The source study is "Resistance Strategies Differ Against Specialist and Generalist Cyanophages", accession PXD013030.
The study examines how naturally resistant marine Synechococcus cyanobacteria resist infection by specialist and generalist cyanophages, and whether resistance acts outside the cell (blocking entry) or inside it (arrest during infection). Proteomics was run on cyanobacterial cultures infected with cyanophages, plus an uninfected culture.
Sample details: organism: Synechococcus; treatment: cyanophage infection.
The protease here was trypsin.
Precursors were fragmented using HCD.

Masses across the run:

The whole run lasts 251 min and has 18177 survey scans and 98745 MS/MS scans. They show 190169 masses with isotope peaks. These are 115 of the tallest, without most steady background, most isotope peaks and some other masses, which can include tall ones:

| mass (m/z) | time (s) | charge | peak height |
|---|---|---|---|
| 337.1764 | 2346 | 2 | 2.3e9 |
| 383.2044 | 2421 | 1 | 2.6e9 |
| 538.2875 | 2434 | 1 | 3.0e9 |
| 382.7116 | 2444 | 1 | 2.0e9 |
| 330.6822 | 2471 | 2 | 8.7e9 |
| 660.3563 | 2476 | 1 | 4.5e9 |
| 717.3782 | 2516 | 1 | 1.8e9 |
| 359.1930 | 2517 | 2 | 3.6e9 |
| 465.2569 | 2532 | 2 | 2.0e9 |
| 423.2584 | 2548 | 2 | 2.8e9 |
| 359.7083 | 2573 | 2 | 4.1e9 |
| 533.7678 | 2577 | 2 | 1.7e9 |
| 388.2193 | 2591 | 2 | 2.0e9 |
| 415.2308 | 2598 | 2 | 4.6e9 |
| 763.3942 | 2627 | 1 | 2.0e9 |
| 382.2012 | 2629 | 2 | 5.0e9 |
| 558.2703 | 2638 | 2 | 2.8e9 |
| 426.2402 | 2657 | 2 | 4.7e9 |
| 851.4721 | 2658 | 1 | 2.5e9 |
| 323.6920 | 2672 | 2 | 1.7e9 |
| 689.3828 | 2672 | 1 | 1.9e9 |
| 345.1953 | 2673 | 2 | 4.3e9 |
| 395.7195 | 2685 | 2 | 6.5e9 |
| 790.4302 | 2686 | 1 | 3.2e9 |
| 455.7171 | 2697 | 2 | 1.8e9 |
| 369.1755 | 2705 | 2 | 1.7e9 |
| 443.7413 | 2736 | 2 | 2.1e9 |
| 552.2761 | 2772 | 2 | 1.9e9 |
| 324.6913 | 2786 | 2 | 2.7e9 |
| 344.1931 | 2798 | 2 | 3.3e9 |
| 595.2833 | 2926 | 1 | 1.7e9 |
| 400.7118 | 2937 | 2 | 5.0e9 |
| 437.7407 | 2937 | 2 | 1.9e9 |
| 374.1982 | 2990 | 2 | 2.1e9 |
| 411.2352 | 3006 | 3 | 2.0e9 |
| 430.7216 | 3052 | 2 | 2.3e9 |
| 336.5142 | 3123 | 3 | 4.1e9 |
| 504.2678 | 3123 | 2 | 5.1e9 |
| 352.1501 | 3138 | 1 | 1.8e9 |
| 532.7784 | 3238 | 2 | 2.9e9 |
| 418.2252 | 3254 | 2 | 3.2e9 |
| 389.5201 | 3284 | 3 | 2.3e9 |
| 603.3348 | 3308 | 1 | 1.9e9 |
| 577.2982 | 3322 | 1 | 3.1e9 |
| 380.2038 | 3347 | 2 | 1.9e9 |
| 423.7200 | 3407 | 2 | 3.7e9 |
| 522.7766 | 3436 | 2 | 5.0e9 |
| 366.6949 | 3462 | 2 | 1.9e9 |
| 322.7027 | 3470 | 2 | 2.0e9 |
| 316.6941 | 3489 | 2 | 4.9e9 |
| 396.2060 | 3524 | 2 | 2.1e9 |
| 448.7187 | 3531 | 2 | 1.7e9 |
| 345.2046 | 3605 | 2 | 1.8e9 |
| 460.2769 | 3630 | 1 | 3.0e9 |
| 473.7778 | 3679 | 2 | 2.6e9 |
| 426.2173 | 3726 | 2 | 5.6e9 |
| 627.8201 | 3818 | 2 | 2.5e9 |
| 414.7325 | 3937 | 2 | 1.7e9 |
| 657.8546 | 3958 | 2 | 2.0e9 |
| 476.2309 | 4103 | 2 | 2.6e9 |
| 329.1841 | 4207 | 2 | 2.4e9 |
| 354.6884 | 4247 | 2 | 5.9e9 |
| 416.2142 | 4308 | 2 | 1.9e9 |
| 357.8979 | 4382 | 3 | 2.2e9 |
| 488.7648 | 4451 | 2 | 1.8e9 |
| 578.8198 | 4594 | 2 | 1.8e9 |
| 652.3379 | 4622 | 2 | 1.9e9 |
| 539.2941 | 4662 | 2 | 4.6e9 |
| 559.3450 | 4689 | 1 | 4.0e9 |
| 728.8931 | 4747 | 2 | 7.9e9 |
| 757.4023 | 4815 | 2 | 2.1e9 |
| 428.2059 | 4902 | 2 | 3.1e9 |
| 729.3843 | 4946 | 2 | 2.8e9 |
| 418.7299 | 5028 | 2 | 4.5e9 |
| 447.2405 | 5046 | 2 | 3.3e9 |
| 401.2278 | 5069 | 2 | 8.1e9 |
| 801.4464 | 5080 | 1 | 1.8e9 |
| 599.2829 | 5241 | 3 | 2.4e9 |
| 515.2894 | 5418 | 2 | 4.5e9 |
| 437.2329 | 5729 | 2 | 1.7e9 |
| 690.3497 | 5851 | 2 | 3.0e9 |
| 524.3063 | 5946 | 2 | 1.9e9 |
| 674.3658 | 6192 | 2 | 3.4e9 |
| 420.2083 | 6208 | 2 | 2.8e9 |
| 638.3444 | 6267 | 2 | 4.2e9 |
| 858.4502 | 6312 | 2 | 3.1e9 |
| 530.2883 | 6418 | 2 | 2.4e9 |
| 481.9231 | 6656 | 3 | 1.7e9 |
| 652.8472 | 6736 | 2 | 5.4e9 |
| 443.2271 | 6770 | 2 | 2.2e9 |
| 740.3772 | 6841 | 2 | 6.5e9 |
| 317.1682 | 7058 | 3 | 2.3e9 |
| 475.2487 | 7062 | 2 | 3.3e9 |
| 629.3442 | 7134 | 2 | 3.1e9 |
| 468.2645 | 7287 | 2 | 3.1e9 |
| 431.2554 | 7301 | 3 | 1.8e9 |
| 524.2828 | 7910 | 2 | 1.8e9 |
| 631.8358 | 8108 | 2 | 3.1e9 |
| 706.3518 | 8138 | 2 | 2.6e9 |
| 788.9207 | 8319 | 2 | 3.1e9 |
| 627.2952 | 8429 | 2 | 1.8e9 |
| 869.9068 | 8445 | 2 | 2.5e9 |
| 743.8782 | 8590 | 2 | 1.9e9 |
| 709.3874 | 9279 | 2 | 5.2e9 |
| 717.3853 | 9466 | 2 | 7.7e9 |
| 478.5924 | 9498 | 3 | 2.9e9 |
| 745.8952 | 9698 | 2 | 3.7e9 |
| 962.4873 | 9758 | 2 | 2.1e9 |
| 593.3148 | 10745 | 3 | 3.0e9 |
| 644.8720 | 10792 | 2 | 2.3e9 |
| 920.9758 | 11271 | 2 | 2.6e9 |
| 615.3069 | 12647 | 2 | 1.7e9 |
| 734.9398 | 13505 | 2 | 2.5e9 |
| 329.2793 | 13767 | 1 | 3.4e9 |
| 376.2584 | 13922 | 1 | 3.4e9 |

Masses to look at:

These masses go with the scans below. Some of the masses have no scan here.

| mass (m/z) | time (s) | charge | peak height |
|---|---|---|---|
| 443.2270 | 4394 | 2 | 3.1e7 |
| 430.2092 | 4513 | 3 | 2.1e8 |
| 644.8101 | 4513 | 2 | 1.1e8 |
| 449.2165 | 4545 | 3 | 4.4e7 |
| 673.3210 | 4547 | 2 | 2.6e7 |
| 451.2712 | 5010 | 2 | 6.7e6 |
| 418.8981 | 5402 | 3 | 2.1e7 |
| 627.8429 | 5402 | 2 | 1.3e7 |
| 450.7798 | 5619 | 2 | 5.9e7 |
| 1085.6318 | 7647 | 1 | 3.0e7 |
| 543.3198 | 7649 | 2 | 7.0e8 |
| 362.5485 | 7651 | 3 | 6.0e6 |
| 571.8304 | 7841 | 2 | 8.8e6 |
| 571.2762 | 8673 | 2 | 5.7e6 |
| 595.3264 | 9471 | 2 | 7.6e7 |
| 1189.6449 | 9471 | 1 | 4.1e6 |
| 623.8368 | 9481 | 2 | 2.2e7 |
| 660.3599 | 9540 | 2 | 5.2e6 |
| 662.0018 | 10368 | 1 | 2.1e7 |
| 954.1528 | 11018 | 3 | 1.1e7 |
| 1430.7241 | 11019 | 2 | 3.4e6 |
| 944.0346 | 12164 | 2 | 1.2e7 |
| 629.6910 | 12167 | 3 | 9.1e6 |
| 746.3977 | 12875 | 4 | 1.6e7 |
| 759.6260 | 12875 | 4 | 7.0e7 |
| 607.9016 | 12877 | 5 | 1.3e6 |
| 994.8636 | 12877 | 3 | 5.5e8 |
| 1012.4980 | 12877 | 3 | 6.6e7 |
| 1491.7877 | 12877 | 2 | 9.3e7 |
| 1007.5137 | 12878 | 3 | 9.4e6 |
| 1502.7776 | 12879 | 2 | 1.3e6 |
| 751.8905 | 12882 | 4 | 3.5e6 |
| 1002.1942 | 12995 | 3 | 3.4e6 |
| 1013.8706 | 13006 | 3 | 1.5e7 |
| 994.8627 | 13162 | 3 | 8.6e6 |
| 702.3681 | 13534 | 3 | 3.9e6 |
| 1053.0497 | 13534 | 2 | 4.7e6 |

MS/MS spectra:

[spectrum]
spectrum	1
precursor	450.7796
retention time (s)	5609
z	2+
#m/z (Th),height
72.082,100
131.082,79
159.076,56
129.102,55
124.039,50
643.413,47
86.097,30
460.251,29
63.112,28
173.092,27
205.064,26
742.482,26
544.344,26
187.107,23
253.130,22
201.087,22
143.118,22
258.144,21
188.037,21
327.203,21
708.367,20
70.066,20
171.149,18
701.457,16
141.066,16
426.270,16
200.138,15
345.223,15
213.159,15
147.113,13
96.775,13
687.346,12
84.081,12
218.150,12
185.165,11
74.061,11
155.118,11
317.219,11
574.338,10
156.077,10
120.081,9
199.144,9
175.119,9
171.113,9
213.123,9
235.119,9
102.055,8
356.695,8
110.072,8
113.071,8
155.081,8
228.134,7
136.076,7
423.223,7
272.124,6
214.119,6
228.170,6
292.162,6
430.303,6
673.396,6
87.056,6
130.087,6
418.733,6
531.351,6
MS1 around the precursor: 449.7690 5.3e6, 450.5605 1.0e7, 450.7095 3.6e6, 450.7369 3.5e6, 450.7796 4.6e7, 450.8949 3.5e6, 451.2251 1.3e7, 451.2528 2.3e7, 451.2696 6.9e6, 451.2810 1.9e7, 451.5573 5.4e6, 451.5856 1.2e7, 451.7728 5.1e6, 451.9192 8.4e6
What it could be:
- SAVVNLVAK - confident
Peak assignments: imm. V 72.082, a2 131.082, b2 159.076, y1-H2O 129.102, y6 643.413, imm. L/I 86.097, y7 742.482, y5 544.344, b3 258.144, internal-VNL 327.203, b2-H2O 141.066, internal-VVNL 426.270, y2-H2O 200.138, y1 147.113, imm. K-NH3 84.081, y2 218.150, y3 317.219, y4 430.303, imm. N 87.056, y1-NH3 130.087

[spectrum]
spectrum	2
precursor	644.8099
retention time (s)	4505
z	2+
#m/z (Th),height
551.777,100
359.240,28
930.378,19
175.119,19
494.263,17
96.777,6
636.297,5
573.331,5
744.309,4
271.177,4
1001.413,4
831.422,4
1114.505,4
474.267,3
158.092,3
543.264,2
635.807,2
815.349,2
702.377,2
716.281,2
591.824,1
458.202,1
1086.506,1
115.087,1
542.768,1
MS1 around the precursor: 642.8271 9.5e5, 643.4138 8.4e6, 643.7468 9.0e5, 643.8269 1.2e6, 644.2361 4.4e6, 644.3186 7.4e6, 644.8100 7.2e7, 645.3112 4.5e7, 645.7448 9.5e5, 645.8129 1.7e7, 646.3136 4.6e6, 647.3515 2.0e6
What it could be:
- ADDREEVDALR - confident
Peak assignments: y9++ 551.777, y3 359.240, b8 930.378, y1 175.119, y8++ 494.263, p-NH3++ 636.297, y5 573.331, y2-NH3 271.177, b9 1001.413, y7 831.422, b10 1114.505, y4 474.267, y1-NH3 158.092, y9-NH3++ 543.264, p-H2O++ 635.807, b7 815.349, y6 702.377, b6 716.281, b4 458.202, a10 1086.506, y9-H2O++ 542.768

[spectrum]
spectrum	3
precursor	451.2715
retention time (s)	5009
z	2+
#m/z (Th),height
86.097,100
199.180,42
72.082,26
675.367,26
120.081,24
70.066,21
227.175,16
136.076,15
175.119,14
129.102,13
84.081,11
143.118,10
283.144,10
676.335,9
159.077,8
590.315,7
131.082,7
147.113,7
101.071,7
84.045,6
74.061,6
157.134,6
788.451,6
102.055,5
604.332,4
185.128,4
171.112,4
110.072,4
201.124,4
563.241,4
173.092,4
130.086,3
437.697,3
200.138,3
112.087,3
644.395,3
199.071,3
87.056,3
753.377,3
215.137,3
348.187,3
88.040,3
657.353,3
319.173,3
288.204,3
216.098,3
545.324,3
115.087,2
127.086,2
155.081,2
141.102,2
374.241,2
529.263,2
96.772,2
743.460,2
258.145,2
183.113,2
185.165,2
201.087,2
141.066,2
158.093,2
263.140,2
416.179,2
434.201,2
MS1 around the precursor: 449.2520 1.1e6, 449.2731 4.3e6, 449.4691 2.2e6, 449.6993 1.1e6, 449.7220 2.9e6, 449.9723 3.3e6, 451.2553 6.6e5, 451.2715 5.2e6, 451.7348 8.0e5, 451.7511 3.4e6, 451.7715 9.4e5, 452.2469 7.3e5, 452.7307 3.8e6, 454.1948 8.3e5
Compared with scan 1, the neutral mass is about 0.98 Da heavier. Recurring here: scan 1's b2, b3 and y1. Moved by the same mass: scan 1's y5 to 545.324, y6 to 644.395, y7 to 743.460.
What it could be:
- SAVVN[Deamidated]LVAK - possible
Peak assignments: imm. L/I 86.097, imm. V 72.082, y1-H2O 129.102, imm. K-NH3 84.081, b2 159.077, a2 131.082, y1 147.113, y2-NH3 201.124, y1-NH3 130.086, y2-H2O 200.138, y6 644.395, y5 545.324, y7 743.460, b3 258.145, b2-H2O 141.066

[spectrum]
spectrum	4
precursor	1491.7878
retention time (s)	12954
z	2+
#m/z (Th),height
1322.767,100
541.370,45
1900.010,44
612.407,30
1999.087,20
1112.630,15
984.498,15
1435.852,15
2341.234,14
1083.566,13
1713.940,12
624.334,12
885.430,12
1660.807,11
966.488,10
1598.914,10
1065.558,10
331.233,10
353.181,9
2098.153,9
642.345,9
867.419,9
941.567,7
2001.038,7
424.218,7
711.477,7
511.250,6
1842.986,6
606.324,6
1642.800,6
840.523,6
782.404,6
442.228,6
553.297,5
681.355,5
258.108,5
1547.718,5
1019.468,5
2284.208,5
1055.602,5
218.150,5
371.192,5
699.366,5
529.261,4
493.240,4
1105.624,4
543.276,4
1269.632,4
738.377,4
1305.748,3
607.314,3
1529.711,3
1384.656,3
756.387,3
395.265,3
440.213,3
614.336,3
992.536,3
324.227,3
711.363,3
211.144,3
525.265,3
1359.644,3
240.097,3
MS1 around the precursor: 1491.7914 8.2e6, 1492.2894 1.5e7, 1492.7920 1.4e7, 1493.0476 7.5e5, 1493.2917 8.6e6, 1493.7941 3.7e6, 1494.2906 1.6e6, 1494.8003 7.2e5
What it could be:
- EQLASLGGEVVGEDYLPLGNTEVAPIIAK - confident
Peak assignments: y13 1322.767, y5 541.370, y18 1900.010, y6 612.407, y19 1999.087, y11 1112.630, b10 984.498, y14 1435.852, y23 2341.234, b11 1083.566, y16 1713.940, b6-H2O 624.334, b9 885.430, b16 1660.807, b10-H2O 966.488, y15 1598.914, b11-H2O 1065.558, y3 331.233, b3-H2O 353.181, y20 2098.153, b6 642.345, b9-H2O 867.419, y9 941.567, b4-H2O 424.218, y7 711.477, b5-H2O 511.250, y17 1842.986, b16-H2O 1642.800, y8 840.523, b4 442.228, b7-H2O 681.355, b2 258.108, b15 1547.718, y22 2284.208, y10 1055.602, y2 218.150, b3 371.192, b7 699.366, b5 529.261, b13 1269.632, b8-H2O 738.377, y13-NH3 1305.748, b15-H2O 1529.711, b14 1384.656, b8 756.387, internal-APII 395.265, internal-LPL 324.227, internal-LP 211.144, b2-H2O 240.097

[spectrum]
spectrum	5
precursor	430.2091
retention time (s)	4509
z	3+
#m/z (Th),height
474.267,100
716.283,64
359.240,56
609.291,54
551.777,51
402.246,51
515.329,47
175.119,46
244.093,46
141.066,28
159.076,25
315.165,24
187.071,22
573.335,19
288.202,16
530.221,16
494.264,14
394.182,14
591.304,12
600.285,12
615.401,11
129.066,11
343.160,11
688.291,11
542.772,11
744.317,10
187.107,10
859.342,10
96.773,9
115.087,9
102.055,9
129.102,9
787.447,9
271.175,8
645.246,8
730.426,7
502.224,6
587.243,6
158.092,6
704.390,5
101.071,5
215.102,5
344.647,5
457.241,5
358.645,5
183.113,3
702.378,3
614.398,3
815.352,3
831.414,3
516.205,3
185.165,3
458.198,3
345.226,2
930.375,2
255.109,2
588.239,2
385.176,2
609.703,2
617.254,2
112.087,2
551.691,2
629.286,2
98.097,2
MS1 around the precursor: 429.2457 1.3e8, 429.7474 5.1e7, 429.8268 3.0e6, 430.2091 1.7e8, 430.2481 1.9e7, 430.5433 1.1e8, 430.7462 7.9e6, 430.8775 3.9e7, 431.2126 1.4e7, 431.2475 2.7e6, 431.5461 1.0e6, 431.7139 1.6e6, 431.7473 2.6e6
Same neutral mass as scan 2, in a different charge state and at about the same time. Shared peaks include that scan's y1, y3, y4, y5, y6, y7, y8++ and y9++.
What it could be:
- ADDREEVDALR - confident
Peak assignments: y4 474.267, b6 716.283, y3 359.240, y10++ 609.291, y9++ 551.777, y1 175.119, a2 159.076, b2 187.071, y5 573.335, y2 288.202, internal-DREE 530.221, y8++ 494.264, y10-H2O++ 600.285, a6 688.291, y9-H2O++ 542.772, internal-VD-CO 187.107, imm. E 102.055, y2-NH3 271.175, b5 587.243, y1-NH3 158.092, internal-VD 215.102, y4-NH3 457.241, b6++ 358.645, y6 702.378, b7 815.352, y7 831.414, internal-DDRE 516.205, b4 458.198, b8 930.375, imm. R-NH3 112.087

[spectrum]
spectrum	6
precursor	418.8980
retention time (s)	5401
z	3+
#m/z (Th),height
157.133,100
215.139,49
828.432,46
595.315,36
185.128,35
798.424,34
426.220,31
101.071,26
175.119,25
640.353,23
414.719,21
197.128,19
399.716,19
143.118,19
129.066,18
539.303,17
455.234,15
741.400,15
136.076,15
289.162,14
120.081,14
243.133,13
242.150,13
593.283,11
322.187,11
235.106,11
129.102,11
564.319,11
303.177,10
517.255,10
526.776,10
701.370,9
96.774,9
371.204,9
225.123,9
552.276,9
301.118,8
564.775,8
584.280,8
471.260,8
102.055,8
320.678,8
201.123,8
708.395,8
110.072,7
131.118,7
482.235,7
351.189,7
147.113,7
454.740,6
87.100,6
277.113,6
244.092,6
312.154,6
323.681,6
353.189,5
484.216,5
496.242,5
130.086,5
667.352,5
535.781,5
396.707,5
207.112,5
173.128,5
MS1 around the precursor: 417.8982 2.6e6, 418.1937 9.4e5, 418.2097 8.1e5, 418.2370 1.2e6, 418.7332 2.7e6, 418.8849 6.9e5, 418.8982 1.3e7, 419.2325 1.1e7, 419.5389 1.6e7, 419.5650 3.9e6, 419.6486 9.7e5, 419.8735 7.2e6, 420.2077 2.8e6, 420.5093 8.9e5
What it could be:
- ALEISTTIHNR - confident
Peak assignments: a2 157.133, internal-TI 215.139, y7 828.432, b2 185.128, y3 426.220, y1 175.119, y5 640.353, y7++ 414.719, internal-TI-H2O 197.128, y4 539.303, y6 741.400, y2 289.162, internal-LE 243.133, y9-H2O++ 526.776, y6++ 371.204, internal-LE-H2O 225.123, y8++ 471.260, imm. E 102.055, y5++ 320.678, internal-IS 201.123, imm. H 110.072, y9++ 535.781, internal-IS-CO 173.128

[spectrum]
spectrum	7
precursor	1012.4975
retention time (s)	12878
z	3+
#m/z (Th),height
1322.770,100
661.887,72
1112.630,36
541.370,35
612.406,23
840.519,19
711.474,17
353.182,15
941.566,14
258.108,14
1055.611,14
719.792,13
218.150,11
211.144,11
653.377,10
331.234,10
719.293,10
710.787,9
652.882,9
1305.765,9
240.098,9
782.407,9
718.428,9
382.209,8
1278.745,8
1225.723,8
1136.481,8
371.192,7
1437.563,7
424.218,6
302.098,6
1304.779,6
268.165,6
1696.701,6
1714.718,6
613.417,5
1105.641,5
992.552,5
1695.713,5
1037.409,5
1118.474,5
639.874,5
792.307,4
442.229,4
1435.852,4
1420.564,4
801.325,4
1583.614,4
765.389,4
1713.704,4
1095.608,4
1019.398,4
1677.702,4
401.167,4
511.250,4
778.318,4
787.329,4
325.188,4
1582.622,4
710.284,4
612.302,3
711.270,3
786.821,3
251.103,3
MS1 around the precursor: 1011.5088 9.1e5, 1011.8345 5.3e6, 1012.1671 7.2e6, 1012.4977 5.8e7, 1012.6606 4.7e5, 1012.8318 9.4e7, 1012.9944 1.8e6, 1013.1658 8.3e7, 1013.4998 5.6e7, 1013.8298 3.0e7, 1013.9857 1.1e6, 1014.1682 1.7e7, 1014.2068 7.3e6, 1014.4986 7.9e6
Relative to scan 4, the neutral mass is about 52.91 Da heavier. Shared peaks include scan 4's y6, y7, y8, y9, y10, y11, y13 and y14. Shifted by that mass: that scan's b10 to 1037.409, b11 to 1136.481, b14 to 1437.563, b16 to 1713.704.
What it could be:
- EQLASLGGEVVGEDYLPLGNTEVAPIIAK + an iron(III) ion in place of three protons (+52.911 Da) (site open) - probable
Peak assignments: y13 1322.770, y13++ 661.887, y11 1112.630, y5 541.370, y6 612.406, y8 840.519, y7 711.474, b3-H2O 353.182, y9 941.566, b2 258.108, y10 1055.611, y2 218.150, internal-LP 211.144, y13-NH3++ 653.377, y3 331.234, y13-H2O++ 652.882, b2-H2O 240.098, y14++ 718.428, internal-PLGN 382.209, y12 1225.723, b11 1136.481, b3 371.192, b14 1437.563, b4-H2O 424.218, internal-GED 302.098, internal-PLG 268.165, b16-NH3 1696.701, b16 M+1 1714.718, b16-H2O 1695.713, b10 1037.409, b11-H2O 1118.474, b4 442.229, y14 1435.852, b15-NH3 1583.614, b16 1713.704, y11-NH3 1095.608, b10-H2O 1019.398, internal-VGED 401.167, b5-H2O 511.250, b15-H2O 1582.622, internal-PLGNTE 612.302

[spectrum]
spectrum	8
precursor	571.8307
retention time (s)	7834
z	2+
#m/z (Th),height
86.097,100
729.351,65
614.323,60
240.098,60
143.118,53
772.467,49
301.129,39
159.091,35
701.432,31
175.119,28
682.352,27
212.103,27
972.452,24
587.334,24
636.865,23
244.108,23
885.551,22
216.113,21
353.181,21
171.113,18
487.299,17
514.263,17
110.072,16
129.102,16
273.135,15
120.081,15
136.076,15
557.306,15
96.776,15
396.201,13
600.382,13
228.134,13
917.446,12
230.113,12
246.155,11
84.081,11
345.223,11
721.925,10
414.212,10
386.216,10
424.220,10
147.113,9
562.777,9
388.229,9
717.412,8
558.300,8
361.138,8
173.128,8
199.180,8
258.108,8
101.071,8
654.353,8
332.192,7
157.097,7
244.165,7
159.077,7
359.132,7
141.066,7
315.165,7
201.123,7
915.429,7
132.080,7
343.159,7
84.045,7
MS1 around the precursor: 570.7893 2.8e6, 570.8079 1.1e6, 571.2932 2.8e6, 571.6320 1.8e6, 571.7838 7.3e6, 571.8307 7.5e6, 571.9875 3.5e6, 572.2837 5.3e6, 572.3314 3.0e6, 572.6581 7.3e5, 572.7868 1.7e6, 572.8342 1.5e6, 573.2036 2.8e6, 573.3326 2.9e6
What it could be:
- E[Carbamidomethyl]ALATLVVNR - possible
- [Carbamidomethyl]-EALATLVVNR - unlikely
Peak assignments, assuming the first: imm. L/I 86.097, b2-H2O 240.098, y7 772.467, y6 701.432, y1 175.119, y8 885.551, b3-H2O 353.181, y4 487.299, y5 600.382, a2 230.113, b4-H2O 424.220, y3 388.229, b2 258.108, a1 159.077

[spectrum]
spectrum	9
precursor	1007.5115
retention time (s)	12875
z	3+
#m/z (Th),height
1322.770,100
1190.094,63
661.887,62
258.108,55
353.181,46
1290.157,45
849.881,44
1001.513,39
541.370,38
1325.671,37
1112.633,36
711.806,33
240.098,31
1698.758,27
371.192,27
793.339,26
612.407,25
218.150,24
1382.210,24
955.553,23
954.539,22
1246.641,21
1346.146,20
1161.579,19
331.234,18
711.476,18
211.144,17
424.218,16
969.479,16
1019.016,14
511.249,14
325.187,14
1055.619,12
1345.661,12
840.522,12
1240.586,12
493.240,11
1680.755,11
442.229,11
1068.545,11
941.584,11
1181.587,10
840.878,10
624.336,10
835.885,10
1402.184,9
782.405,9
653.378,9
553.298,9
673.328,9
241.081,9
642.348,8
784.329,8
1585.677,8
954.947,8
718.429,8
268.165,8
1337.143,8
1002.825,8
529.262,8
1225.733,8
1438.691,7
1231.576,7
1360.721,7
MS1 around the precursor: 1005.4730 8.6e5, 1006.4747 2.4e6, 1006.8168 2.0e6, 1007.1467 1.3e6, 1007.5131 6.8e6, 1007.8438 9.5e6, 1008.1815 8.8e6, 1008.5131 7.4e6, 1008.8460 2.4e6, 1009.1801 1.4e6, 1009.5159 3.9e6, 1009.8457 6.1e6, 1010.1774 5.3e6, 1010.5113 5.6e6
Relative to scan 4, this peptide measures about 37.95 Da heavier. The peaks in common include that scan's y3, y5, y6, y7, y8, y10, y11 and y13. Shifted by that mass: that scan's b15 to 1585.677, b16 to 1698.758.
What it could be:
- EQLASLGGEVVGEDYLPLGNTEVAPIIAK plus a calcium ion in place of two protons (+37.947 Da), site not determined - probable
Peak assignments: y13 1322.770, y23++ 1190.094, y13++ 661.887, b2 258.108, b3-H2O 353.181, y25++ 1290.157, p-H2O+++ 1001.513, y5 541.370, y26++ 1325.671, y11 1112.633, b2-H2O 240.098, b16 1698.758, b3 371.192, y6 612.407, y2 218.150, y27++ 1382.210, y24++ 1246.641, y22++ 1161.579, y3 331.234, y7 711.476, internal-LP 211.144, b4-H2O 424.218, y18++ 969.479, y19++ 1019.016, b5-H2O 511.249, y10 1055.619, y8 840.522, b16-H2O 1680.755, b4 442.229, y20++ 1068.545, y23-NH3++ 1181.587, b6-H2O 624.336, y13-NH3++ 653.378, b2-NH3 241.081, b6 642.348, b15 1585.677, y14++ 718.429, internal-PLG 268.165, b5 529.262

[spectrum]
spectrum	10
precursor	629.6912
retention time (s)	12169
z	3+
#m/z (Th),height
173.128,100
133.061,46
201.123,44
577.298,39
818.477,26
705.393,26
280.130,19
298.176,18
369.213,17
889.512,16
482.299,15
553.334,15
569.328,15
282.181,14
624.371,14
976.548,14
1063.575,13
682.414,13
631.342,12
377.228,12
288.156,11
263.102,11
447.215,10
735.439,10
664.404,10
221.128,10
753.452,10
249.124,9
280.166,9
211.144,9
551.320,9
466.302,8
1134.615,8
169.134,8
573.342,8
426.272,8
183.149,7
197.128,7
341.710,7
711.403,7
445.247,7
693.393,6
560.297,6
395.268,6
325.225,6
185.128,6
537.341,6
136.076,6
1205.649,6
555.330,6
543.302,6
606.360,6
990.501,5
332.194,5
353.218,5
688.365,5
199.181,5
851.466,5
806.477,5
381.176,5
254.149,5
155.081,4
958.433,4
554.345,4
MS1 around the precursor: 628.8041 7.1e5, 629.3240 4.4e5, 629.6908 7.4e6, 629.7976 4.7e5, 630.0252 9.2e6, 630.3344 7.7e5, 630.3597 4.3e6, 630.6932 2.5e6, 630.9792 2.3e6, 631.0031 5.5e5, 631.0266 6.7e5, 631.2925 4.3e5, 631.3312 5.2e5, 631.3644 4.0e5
What it could be:
- TVSPLALAASSAIKPVTFN - confident
Peak assignments: a2 173.128, y1 133.061, b2 201.123, y5 577.298, y7 818.477, y6 705.393, y2 280.130, internal-SPL 298.176, internal-SPLA 369.213, y8 889.512, b6 569.328, internal-PLA 282.181, y9 976.548, y10 1063.575, b7 682.414, b3 288.156, y2-NH3 263.102, b8-H2O 735.439, b7-H2O 664.404, internal-TF-CO 221.128, b8 753.452, internal-TF 249.124, internal-SPL-H2O 280.166, internal-PL 211.144, b6-H2O 551.320, internal-PLALA 466.302, y11 1134.615, internal-PV-CO 169.134, internal-KPVT 426.272, internal-PL-CO 183.149, internal-PV 197.128, internal-PVTF 445.247, internal-PLAL 395.268, internal-KPV 325.225, internal-LA 185.128, internal-PLALAA 537.341, y12 1205.649, y6-NH3 688.365, b9-H2O 806.477, y3 381.176

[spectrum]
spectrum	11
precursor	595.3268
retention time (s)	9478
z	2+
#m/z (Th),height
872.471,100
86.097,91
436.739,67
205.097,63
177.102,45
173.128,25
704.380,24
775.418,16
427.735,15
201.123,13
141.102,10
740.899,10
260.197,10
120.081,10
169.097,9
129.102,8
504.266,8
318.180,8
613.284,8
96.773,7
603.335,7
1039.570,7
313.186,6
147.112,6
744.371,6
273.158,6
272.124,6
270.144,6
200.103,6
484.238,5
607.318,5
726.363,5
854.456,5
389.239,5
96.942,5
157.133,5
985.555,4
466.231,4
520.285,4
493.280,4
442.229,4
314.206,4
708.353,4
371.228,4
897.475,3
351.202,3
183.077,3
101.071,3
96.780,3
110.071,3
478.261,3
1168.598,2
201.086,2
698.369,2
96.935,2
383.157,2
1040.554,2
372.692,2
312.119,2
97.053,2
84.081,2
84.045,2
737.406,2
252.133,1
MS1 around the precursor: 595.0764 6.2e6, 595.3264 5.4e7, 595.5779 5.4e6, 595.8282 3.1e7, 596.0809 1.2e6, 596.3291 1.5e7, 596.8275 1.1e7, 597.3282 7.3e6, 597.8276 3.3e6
What it could be:
- GFLPATVDELK - confident
Peak assignments: y8 872.471, imm. L/I 86.097, y8++ 436.739, b2 205.097, a2 177.102, y6 704.380, y7 775.418, y8-H2O++ 427.735, internal-PA-CO 141.102, y2 260.197, imm. F 120.081, internal-PA 169.097, y1-H2O 129.102, y4 504.266, b3 318.180, internal-PATVDE 613.284, y5 603.335, y1 147.112, internal-PAT 270.144, internal-PATVD 484.238, y8-H2O 854.456, y3 389.239, y9 985.555, y9++ 493.280, y3-H2O 371.228, imm. K-NH3 84.081, imm. E-H2O 84.045, internal-PAT-H2O 252.133
Looks chimeric with: SLLAQAEALPSKEPVVHSFTPR, 4+, precursor 595.08. Ions: b2 201.123, b3 314.206, y4 520.285, y5 607.318, y9 1039.570

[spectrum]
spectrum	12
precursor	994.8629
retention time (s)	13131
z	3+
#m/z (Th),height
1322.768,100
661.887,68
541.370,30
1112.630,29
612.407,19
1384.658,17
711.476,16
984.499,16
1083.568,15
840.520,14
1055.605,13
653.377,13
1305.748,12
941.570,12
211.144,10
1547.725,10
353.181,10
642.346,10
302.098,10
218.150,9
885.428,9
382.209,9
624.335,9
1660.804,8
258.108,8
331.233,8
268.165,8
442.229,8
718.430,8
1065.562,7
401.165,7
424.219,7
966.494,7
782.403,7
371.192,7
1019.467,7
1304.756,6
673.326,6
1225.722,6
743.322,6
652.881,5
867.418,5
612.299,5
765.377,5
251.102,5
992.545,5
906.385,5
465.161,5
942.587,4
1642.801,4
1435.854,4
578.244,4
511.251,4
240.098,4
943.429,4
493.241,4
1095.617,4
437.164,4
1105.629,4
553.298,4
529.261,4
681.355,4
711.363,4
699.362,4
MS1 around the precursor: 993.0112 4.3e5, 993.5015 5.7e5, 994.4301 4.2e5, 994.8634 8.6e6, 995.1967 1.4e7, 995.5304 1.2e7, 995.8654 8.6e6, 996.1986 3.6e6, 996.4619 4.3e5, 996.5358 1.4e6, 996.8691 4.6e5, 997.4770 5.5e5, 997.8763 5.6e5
The same neutral mass as scan 4, at another charge, but 3 min later. Recurring here: scan 4's y6, y7, y8, y9, y10, y11, y13 and y14.
What it could be:
- EQLASLGGEVVGEDYLPLGNTEVAPIIAK - confident
Peak assignments: y13 1322.768, y13++ 661.887, y5 541.370, y11 1112.630, y6 612.407, b14 1384.658, y7 711.476, b10 984.499, b11 1083.568, y8 840.520, y10 1055.605, y13-NH3++ 653.377, y13-NH3 1305.748, y9 941.570, internal-LP 211.144, b15 1547.725, b3-H2O 353.181, b6 642.346, internal-GED 302.098, y2 218.150, b9 885.428, internal-PLGN 382.209, b6-H2O 624.335, b16 1660.804, b2 258.108, y3 331.233, internal-PLG 268.165, b4 442.229, y14++ 718.430, b11-H2O 1065.562, internal-VGED 401.165, b4-H2O 424.219, b10-H2O 966.494, b3 371.192, y13-H2O 1304.756, y12 1225.722, y13-H2O++ 652.881, b9-H2O 867.418, internal-PLGNTE 612.299, internal-GEDY 465.161, b16-H2O 1642.801, y14 1435.854, b5-H2O 511.251, b2-H2O 240.098, b5 529.261, b7-H2O 681.355, b7 699.362

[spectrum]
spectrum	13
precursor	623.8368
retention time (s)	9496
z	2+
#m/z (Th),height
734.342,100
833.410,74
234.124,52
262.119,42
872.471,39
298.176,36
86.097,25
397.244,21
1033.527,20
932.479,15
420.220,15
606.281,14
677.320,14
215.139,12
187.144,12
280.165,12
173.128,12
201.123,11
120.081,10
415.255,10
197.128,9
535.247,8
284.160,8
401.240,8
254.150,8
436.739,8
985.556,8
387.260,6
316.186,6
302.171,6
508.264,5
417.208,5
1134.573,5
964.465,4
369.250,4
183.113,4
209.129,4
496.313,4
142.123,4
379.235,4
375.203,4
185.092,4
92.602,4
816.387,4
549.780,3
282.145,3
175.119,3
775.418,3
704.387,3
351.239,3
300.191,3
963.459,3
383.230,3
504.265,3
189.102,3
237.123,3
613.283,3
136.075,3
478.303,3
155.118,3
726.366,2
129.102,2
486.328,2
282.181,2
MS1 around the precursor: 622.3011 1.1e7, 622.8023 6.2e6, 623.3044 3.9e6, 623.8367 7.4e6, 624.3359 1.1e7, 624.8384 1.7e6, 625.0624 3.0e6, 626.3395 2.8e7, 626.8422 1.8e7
Relative to scan 11, the neutral mass is about 57.02 Da heavier. Shared peaks include that scan's y4, y6, y7, y8, y8++ and y9. Shifted by that mass: scan 11's b2 to 262.119, b3 to 375.203.
What it could be:
- [Carbamidomethyl]-GFLPATVDELK - likely
Peak assignments: a2 234.124, b2 262.119, y8 872.471, imm. L/I 86.097, imm. F 120.081, y8++ 436.739, y9 985.556, y5++ 302.171, b3 375.203, y7 775.418, y6 704.387, internal-LPAT 383.230, y4 504.265, internal-PATVDE 613.283, y1-H2O 129.102, internal-LPA 282.181

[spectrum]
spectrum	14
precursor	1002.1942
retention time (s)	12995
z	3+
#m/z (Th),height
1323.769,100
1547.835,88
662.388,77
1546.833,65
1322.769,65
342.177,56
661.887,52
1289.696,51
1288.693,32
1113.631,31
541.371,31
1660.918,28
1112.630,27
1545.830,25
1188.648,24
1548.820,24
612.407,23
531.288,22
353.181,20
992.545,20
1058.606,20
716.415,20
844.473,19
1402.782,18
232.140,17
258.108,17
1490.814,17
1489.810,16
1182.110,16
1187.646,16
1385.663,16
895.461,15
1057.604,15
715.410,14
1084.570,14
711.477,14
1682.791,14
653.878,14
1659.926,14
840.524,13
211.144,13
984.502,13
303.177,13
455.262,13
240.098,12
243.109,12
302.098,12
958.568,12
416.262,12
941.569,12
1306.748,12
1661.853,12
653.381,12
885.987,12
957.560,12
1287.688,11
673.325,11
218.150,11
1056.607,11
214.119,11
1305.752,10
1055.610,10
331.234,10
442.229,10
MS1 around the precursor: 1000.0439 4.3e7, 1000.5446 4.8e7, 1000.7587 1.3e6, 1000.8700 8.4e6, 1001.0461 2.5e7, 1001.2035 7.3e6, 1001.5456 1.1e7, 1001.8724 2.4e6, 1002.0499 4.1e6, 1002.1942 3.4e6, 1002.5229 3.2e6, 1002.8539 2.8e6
Relative to scan 12, the neutral mass is about 21.99 Da heavier. Shared peaks include that scan's y6, y7, y8, y9, y10, y11, y13 and y13++. Moved by the same mass: scan 12's b16 to 1682.791.
What it could be:
- EQLASLGGEVVGEDYLPLGNTEVAPIIAK, carrying a sodium ion in place of a proton (+21.982 Da) at an undetermined site - probable
Peak assignments: y13 M+1 1323.769, y13++ M+1 662.388, y13 1322.769, y13++ 661.887, y11 M+1 1113.631, y5 541.371, y11 1112.630, y6 612.407, b3-H2O 353.181, b2 258.108, y23++ 1182.110, y7 711.477, b16 1682.791, y8 840.524, b10 984.502, b2-H2O 240.098, y9 941.569, y13-NH3 M+1 1306.748, y2 218.150, y10 M+1 1056.607, y13-NH3 1305.752, y10 1055.610, y3 331.234, b4 442.229

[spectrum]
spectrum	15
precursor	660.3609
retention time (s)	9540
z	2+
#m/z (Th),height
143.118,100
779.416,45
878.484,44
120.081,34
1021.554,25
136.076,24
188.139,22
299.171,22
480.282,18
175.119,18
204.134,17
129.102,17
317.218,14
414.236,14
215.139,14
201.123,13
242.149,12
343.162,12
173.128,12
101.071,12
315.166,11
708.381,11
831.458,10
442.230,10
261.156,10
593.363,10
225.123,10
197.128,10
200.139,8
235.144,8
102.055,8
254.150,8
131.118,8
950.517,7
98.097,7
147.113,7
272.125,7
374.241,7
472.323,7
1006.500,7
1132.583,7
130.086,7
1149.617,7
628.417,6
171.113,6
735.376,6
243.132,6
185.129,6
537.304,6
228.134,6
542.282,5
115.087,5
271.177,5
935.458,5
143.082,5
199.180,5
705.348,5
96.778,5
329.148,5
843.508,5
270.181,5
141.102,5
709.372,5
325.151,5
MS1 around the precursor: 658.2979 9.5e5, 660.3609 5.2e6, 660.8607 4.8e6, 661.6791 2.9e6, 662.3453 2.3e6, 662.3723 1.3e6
What it could be:
- EAQIVADYILGK - probable
Peak assignments: imm. Y 136.076, y2 204.134, y1-H2O 129.102, y3 317.218, a4 414.236, imm. Q 101.071, b4 442.230, y5 593.363, a1 102.055, y1 147.113, y1-NH3 130.086, b3 329.148

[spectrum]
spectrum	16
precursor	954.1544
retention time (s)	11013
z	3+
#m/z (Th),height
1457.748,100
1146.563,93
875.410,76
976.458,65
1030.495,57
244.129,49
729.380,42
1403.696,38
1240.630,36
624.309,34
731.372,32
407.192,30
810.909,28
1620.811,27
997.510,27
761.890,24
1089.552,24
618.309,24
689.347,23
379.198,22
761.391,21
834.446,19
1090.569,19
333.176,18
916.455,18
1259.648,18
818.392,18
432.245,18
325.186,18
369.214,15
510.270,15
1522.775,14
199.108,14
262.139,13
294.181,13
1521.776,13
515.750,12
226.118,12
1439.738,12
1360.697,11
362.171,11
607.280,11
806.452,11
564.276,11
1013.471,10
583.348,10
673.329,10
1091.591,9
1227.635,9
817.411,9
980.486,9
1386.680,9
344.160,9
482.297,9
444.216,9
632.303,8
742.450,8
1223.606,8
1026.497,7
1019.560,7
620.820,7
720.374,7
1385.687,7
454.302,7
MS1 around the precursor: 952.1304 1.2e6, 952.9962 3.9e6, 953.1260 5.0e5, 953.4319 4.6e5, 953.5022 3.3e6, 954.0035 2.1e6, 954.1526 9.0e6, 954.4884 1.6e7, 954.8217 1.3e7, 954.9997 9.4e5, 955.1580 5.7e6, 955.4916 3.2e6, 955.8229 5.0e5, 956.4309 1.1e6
What it could be:
- TAAYPQVGQNPIYPTLGLTGEAGEVADK - confident
Peak assignments: y15 1457.748, y12 1146.563, y9 875.410, y10 976.458, b10 1030.495, b3 244.129, y15++ 729.380, b13 1403.696, b12 1240.630, internal-PQVGQN 624.309, b7 731.372, b4 407.192, y16++ 810.909, y16 1620.811, y11 1089.552, y6 618.309, y7 689.347, a4 379.198, y3 333.176, b9 916.455, y13 1259.648, y8 818.392, y4 432.245, internal-PQV 325.186, internal-PTLG 369.214, internal-PQVGQ 510.270, internal-PT 199.108, y2 262.139, b3-H2O 226.118, y15-H2O 1439.738, y14 1360.697, internal-YPT 362.171, b10-NH3 1013.471, internal-PTLGLT 583.348, y24++ 1227.635, b13-NH3 1386.680, internal-YPT-H2O 344.160, internal-PTLGL 482.297, b6 632.303, b12-NH3 1223.606, y15-H2O++ 720.374, b13-H2O 1385.687

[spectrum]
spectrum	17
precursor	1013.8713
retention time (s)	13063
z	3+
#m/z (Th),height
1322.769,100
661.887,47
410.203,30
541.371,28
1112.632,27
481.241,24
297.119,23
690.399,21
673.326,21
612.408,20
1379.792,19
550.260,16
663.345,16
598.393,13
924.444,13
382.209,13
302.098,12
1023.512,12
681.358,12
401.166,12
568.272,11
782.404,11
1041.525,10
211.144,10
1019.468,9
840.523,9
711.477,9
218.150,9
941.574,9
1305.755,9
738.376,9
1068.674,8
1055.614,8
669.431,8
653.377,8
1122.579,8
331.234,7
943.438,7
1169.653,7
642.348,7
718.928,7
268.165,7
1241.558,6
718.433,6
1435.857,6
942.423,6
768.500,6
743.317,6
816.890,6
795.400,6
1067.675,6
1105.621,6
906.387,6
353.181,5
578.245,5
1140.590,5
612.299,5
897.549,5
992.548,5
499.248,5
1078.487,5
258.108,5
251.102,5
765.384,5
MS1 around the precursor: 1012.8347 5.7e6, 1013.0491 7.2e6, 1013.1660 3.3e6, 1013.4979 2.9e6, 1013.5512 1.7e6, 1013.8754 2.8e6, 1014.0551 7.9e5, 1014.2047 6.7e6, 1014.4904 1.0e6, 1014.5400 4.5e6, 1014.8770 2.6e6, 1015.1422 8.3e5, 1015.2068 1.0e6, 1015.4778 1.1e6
Compared with scan 12, the neutral mass is about 57.03 Da heavier. The peaks in common include scan 12's y8, y9, y10, y11, y13, y13++, y14 and y14++. Moved by the same mass: that scan's b4 to 499.248, b10 to 1041.525, b11 to 1140.590.
What it could be:
- E[Carbamidomethyl]QLASLGGEVVGEDYLPLGNTEVAPIIAK - possible
Peak assignments: y13 1322.769, y13++ 661.887, b3-H2O 410.203, y5 541.371, y11 1112.632, b4-H2O 481.241, b2-H2O 297.119, y6 612.408, b9-H2O 924.444, internal-PLGN 382.209, internal-GED 302.098, b10-H2O 1023.512, b6-H2O 681.358, internal-VGED 401.166, b5-H2O 568.272, b10 1041.525, internal-LP 211.144, y8 840.523, y7 711.477, y2 218.150, y9 941.574, y13-NH3 1305.755, b7-H2O 738.376, y10 1055.614, y13-NH3++ 653.377, b11-H2O 1122.579, y3 331.234, y14++ M+1 718.928, internal-PLG 268.165, y14++ 718.433, y14 1435.857, b8-H2O 795.400, b11 1140.590, internal-PLGNTE 612.299, b4 499.248

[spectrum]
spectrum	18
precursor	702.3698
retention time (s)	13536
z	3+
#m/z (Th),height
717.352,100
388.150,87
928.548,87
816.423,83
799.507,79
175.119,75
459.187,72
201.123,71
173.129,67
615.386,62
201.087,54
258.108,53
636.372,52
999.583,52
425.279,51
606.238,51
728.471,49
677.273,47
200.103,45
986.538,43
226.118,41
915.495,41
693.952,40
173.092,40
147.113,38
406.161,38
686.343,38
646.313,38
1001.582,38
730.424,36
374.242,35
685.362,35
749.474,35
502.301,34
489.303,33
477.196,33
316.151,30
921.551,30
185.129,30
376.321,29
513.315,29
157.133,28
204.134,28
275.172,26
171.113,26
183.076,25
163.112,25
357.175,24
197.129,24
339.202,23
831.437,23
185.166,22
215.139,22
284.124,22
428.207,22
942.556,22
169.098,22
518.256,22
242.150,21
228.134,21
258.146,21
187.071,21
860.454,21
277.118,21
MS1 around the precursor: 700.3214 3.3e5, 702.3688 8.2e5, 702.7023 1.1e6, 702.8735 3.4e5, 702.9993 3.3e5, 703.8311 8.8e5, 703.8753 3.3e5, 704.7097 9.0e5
What it could be:
- ADAVATLTGFTAAVVAQDLDR - confident
Peak assignments: y6 717.352, y7 816.423, y1 175.119, b3 258.108, y9 986.538, y8 915.495, y5 646.313, b4 357.175, b5 428.207, y4 518.256, internal-AVA 242.150, b2 187.071

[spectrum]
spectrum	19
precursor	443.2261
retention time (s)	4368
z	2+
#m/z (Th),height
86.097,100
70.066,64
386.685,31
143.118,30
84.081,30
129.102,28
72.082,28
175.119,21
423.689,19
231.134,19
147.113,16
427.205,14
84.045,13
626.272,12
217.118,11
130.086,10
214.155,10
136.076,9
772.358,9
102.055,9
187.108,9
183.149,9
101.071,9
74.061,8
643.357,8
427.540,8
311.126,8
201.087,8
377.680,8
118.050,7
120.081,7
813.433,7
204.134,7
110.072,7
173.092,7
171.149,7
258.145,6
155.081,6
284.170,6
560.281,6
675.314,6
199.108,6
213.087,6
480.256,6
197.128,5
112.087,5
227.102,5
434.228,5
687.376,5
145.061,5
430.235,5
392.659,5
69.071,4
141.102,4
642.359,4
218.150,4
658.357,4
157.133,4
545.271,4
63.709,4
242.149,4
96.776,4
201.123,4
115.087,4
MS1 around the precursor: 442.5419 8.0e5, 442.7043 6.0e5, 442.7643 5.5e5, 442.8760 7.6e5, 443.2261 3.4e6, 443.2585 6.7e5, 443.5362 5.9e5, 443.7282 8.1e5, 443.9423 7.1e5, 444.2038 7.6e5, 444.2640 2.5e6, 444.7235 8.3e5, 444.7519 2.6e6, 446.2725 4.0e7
What it could be:
- IPDFEHK - probable
Peak assignments: imm. L/I 86.097, imm. P 70.066, y6++ 386.685, imm. K-NH3 84.081, y1-H2O 129.102, y1 147.113, imm. E-H2O 84.045, y1-NH3 130.086, y6 772.358, imm. E 102.055, a2 183.149, y6-H2O++ 377.680, imm. F 120.081, imm. H 110.072, y2 284.170, y4 560.281, y5 675.314, p-H2O++ 434.228

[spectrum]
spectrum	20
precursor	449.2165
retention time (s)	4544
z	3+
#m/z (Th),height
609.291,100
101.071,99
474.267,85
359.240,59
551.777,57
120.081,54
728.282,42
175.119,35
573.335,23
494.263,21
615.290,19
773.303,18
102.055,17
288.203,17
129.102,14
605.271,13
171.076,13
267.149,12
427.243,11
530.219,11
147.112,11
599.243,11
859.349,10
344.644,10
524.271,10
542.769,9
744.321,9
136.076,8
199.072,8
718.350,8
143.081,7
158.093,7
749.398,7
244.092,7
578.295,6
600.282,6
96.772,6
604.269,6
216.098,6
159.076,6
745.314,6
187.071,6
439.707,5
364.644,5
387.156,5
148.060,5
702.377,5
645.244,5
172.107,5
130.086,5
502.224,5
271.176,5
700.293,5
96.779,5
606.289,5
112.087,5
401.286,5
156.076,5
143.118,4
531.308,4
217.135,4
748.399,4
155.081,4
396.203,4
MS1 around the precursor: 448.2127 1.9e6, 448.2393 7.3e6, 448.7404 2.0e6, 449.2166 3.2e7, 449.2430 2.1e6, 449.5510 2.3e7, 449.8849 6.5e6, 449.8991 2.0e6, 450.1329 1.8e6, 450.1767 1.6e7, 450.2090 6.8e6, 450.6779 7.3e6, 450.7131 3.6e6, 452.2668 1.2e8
Relative to scan 5, the neutral mass is about 57.02 Da heavier. The peaks in common include scan 5's y2, y3, y4, y5, y6, y8++, y9++ and y10++. Moved by the same mass, divided by the ion's charge: that scan's b2 to 244.092, b6 to 773.303, b6++ to 387.156.
What it could be:
- [Carbamidomethyl]-ADDREEVDALR - probable
Peak assignments: y10++ 609.291, a1 101.071, y4 474.267, y3 359.240, y9++ 551.777, y1 175.119, y5 573.335, y8++ 494.263, b6 773.303, imm. E 102.055, y2 288.203, internal-DREE 530.219, y9-H2O++ 542.769, y1-NH3 158.093, b2 244.092, y10-H2O++ 600.282, a2 216.098, internal-DA-CO 159.076, a6 745.314, internal-DA 187.071, b6++ 387.156, y6 702.377, y2-NH3 271.176, imm. R-NH3 112.087

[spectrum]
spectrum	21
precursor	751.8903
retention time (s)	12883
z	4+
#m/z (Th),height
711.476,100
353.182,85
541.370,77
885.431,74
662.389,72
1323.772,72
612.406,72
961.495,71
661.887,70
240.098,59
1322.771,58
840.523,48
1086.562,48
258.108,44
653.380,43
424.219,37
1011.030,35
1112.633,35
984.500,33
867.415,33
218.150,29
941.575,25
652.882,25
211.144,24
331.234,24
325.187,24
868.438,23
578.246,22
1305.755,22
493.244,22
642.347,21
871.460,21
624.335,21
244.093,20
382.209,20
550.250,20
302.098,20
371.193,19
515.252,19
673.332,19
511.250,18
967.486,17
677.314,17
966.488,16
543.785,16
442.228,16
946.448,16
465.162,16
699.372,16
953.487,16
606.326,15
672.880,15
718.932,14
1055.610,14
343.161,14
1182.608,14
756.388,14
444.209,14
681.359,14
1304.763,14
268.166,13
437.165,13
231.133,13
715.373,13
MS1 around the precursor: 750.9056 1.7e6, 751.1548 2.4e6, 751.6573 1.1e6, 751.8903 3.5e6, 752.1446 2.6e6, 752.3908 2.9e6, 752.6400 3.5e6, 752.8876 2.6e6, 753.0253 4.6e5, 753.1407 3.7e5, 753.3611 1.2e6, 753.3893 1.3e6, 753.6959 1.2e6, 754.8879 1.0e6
Same neutral mass as scan 14, in a different charge state, but 2 min earlier. Recurring here: that scan's y6, y7, y8, y9, y10, y11, y13 and y13++.
What it could be:
- EQLASLGGEVVGEDYLPLGNTEVAPIIAK with a sodium ion in place of a proton (+21.982 Da) (unlocalised) - probable
Peak assignments: y7 711.476, b3-H2O 353.182, y5 541.370, b9 885.431, y13++ M+1 662.389, y13 M+1 1323.772, y6 612.406, y18++ 961.495, y13++ 661.887, b2-H2O 240.098, y13 1322.771, y8 840.523, b2 258.108, y13-NH3++ 653.380, b4-H2O 424.219, y19++ 1011.030, y11 1112.633, b10 984.500, b9-H2O 867.415, y2 218.150, y9 941.575, y13-H2O++ 652.882, internal-LP 211.144, y3 331.234, b6 642.347, b6-H2O 624.335, internal-GGE 244.093, internal-PLGN 382.209, b3 371.193, b5-H2O 511.250, b10-H2O M+1 967.486, b10-H2O 966.488, b4 442.228, b7 699.372, y10 1055.610, internal-GGEV 343.161, b8 756.388, internal-NTEV 444.209, b7-H2O 681.359, y13-H2O 1304.763, internal-PLG 268.166

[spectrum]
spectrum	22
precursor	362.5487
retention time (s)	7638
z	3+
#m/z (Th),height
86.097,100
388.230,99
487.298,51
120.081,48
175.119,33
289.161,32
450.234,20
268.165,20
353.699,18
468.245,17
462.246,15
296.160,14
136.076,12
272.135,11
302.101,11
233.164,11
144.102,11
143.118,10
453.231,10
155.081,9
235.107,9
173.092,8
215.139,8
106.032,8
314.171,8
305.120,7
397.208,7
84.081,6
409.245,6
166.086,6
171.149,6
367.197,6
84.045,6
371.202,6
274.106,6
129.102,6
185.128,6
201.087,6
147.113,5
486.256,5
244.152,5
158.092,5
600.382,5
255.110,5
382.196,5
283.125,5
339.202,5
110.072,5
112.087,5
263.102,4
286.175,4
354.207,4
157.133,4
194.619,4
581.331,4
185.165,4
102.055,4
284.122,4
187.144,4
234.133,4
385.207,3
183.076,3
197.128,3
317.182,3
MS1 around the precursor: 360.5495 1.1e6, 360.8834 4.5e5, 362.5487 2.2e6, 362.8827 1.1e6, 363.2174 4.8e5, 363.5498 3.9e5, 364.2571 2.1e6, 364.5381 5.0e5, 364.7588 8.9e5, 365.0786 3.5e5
What it could be:
- EALATLVVNR - confident
Peak assignments: imm. L/I 86.097, y3 388.230, y4 487.298, y1 175.119, y2 289.161, b5-H2O 468.245, b3-H2O 296.160, y2-NH3 272.135, a2 173.092, internal-TL 215.139, b3 314.171, b4-H2O 367.197, imm. E-H2O 84.045, y3-NH3 371.202, internal-AL 185.128, b2 201.087, b5 486.256, y4++ 244.152, y1-NH3 158.092, y5 600.382, imm. R-NH3 112.087, a3 286.175, internal-AL-CO 157.133, y3++ 194.619, b6-H2O 581.331, a1 102.055, internal-TL-CO 187.144, b4 385.207, b2-H2O 183.076, internal-TL-H2O 197.128

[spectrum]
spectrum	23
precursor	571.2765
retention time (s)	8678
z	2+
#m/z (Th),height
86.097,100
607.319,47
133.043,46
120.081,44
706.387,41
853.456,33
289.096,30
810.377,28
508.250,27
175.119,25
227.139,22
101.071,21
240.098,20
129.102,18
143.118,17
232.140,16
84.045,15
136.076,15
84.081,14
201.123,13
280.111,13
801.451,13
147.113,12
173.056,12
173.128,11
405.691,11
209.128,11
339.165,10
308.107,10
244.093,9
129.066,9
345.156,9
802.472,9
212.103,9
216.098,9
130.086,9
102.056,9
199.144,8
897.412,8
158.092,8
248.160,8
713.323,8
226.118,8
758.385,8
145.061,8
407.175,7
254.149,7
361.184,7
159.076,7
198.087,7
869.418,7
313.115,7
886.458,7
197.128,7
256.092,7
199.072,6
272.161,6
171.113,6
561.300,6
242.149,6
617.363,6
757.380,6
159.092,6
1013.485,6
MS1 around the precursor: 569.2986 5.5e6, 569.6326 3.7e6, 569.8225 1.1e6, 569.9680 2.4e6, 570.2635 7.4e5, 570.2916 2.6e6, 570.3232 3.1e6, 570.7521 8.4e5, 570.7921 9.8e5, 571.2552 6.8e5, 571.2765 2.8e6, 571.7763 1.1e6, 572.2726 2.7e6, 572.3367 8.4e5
What it could be:
- GAC[Carbamidomethyl]FVVFEGR - confident
Peak assignments: y5 607.319, imm. C(cam) 133.043, imm. F 120.081, y6 706.387, y7 853.456, b3 289.096, y4 508.250, y1 175.119, a2 101.071, y2 232.140, imm. E-H2O 84.045, b2 129.066, imm. E 102.056, y1-NH3 158.092, internal-C[Carbamidomethyl]FV 407.175, y3 361.184, y8 1013.485

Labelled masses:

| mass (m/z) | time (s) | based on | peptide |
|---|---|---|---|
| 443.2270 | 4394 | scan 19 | IPDFEHK |
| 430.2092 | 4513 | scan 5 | ADDREEVDALR |
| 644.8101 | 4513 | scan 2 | ADDREEVDALR |
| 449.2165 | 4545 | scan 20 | [Carbamidomethyl]-ADDREEVDALR |
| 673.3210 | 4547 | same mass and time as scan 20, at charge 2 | [Carbamidomethyl]-ADDREEVDALR |
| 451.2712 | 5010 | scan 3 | SAVVN[Deamidated]LVAK (uncertain) |
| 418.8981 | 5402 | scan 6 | ALEISTTIHNR |
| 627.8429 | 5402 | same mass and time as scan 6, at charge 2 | ALEISTTIHNR |
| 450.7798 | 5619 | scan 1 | SAVVNLVAK |
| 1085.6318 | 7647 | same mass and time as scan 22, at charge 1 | EALATLVVNR |
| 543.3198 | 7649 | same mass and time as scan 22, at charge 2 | EALATLVVNR |
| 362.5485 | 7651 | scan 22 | EALATLVVNR |
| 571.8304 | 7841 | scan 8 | E[Carbamidomethyl]ALATLVVNR (only a guess) |
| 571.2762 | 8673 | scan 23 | GAC[Carbamidomethyl]FVVFEGR |
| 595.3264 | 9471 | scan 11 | GFLPATVDELK |
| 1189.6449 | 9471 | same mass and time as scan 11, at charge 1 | GFLPATVDELK |
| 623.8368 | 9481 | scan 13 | [Carbamidomethyl]-GFLPATVDELK (uncertain) |
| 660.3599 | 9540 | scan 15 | EAQIVADYILGK |
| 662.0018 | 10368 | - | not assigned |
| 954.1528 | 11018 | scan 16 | TAAYPQVGQNPIYPTLGLTGEAGEVADK |
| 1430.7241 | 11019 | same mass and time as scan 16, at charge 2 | TAAYPQVGQNPIYPTLGLTGEAGEVADK |
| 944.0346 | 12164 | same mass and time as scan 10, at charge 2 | TVSPLALAASSAIKPVTFN |
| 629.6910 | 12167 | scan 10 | TVSPLALAASSAIKPVTFN |
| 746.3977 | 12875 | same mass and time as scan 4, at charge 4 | EQLASLGGEVVGEDYLPLGNTEVAPIIAK |
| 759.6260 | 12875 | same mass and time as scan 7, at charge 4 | EQLASLGGEVVGEDYLPLGNTEVAPIIAK plus an iron(III) ion in place of three protons (+52.911 Da), site not determined |
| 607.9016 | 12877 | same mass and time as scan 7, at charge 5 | EQLASLGGEVVGEDYLPLGNTEVAPIIAK, carrying an iron(III) ion in place of three protons (+52.911 Da) at an undetermined site |
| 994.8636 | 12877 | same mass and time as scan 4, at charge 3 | EQLASLGGEVVGEDYLPLGNTEVAPIIAK |
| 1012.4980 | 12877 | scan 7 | EQLASLGGEVVGEDYLPLGNTEVAPIIAK and an iron(III) ion in place of three protons (+52.911 Da), position not fixed by the fragments |
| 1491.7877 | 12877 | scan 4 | EQLASLGGEVVGEDYLPLGNTEVAPIIAK |
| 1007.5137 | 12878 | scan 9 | EQLASLGGEVVGEDYLPLGNTEVAPIIAK and a calcium ion in place of two protons (+37.947 Da), position not fixed by the fragments |
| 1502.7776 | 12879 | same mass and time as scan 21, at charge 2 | EQLASLGGEVVGEDYLPLGNTEVAPIIAK, carrying a sodium ion in place of a proton (+21.982 Da) at an undetermined site |
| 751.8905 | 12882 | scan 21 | EQLASLGGEVVGEDYLPLGNTEVAPIIAK + a sodium ion in place of a proton (+21.982 Da) (site open) |
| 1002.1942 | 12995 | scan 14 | EQLASLGGEVVGEDYLPLGNTEVAPIIAK, carrying a sodium ion in place of a proton (+21.982 Da) at an undetermined site |
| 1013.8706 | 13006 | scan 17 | E[Carbamidomethyl]QLASLGGEVVGEDYLPLGNTEVAPIIAK (uncertain) |
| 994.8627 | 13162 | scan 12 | EQLASLGGEVVGEDYLPLGNTEVAPIIAK |
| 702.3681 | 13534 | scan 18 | ADAVATLTGFTAAVVAQDLDR |
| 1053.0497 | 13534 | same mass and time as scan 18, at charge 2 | ADAVATLTGFTAAVVAQDLDR |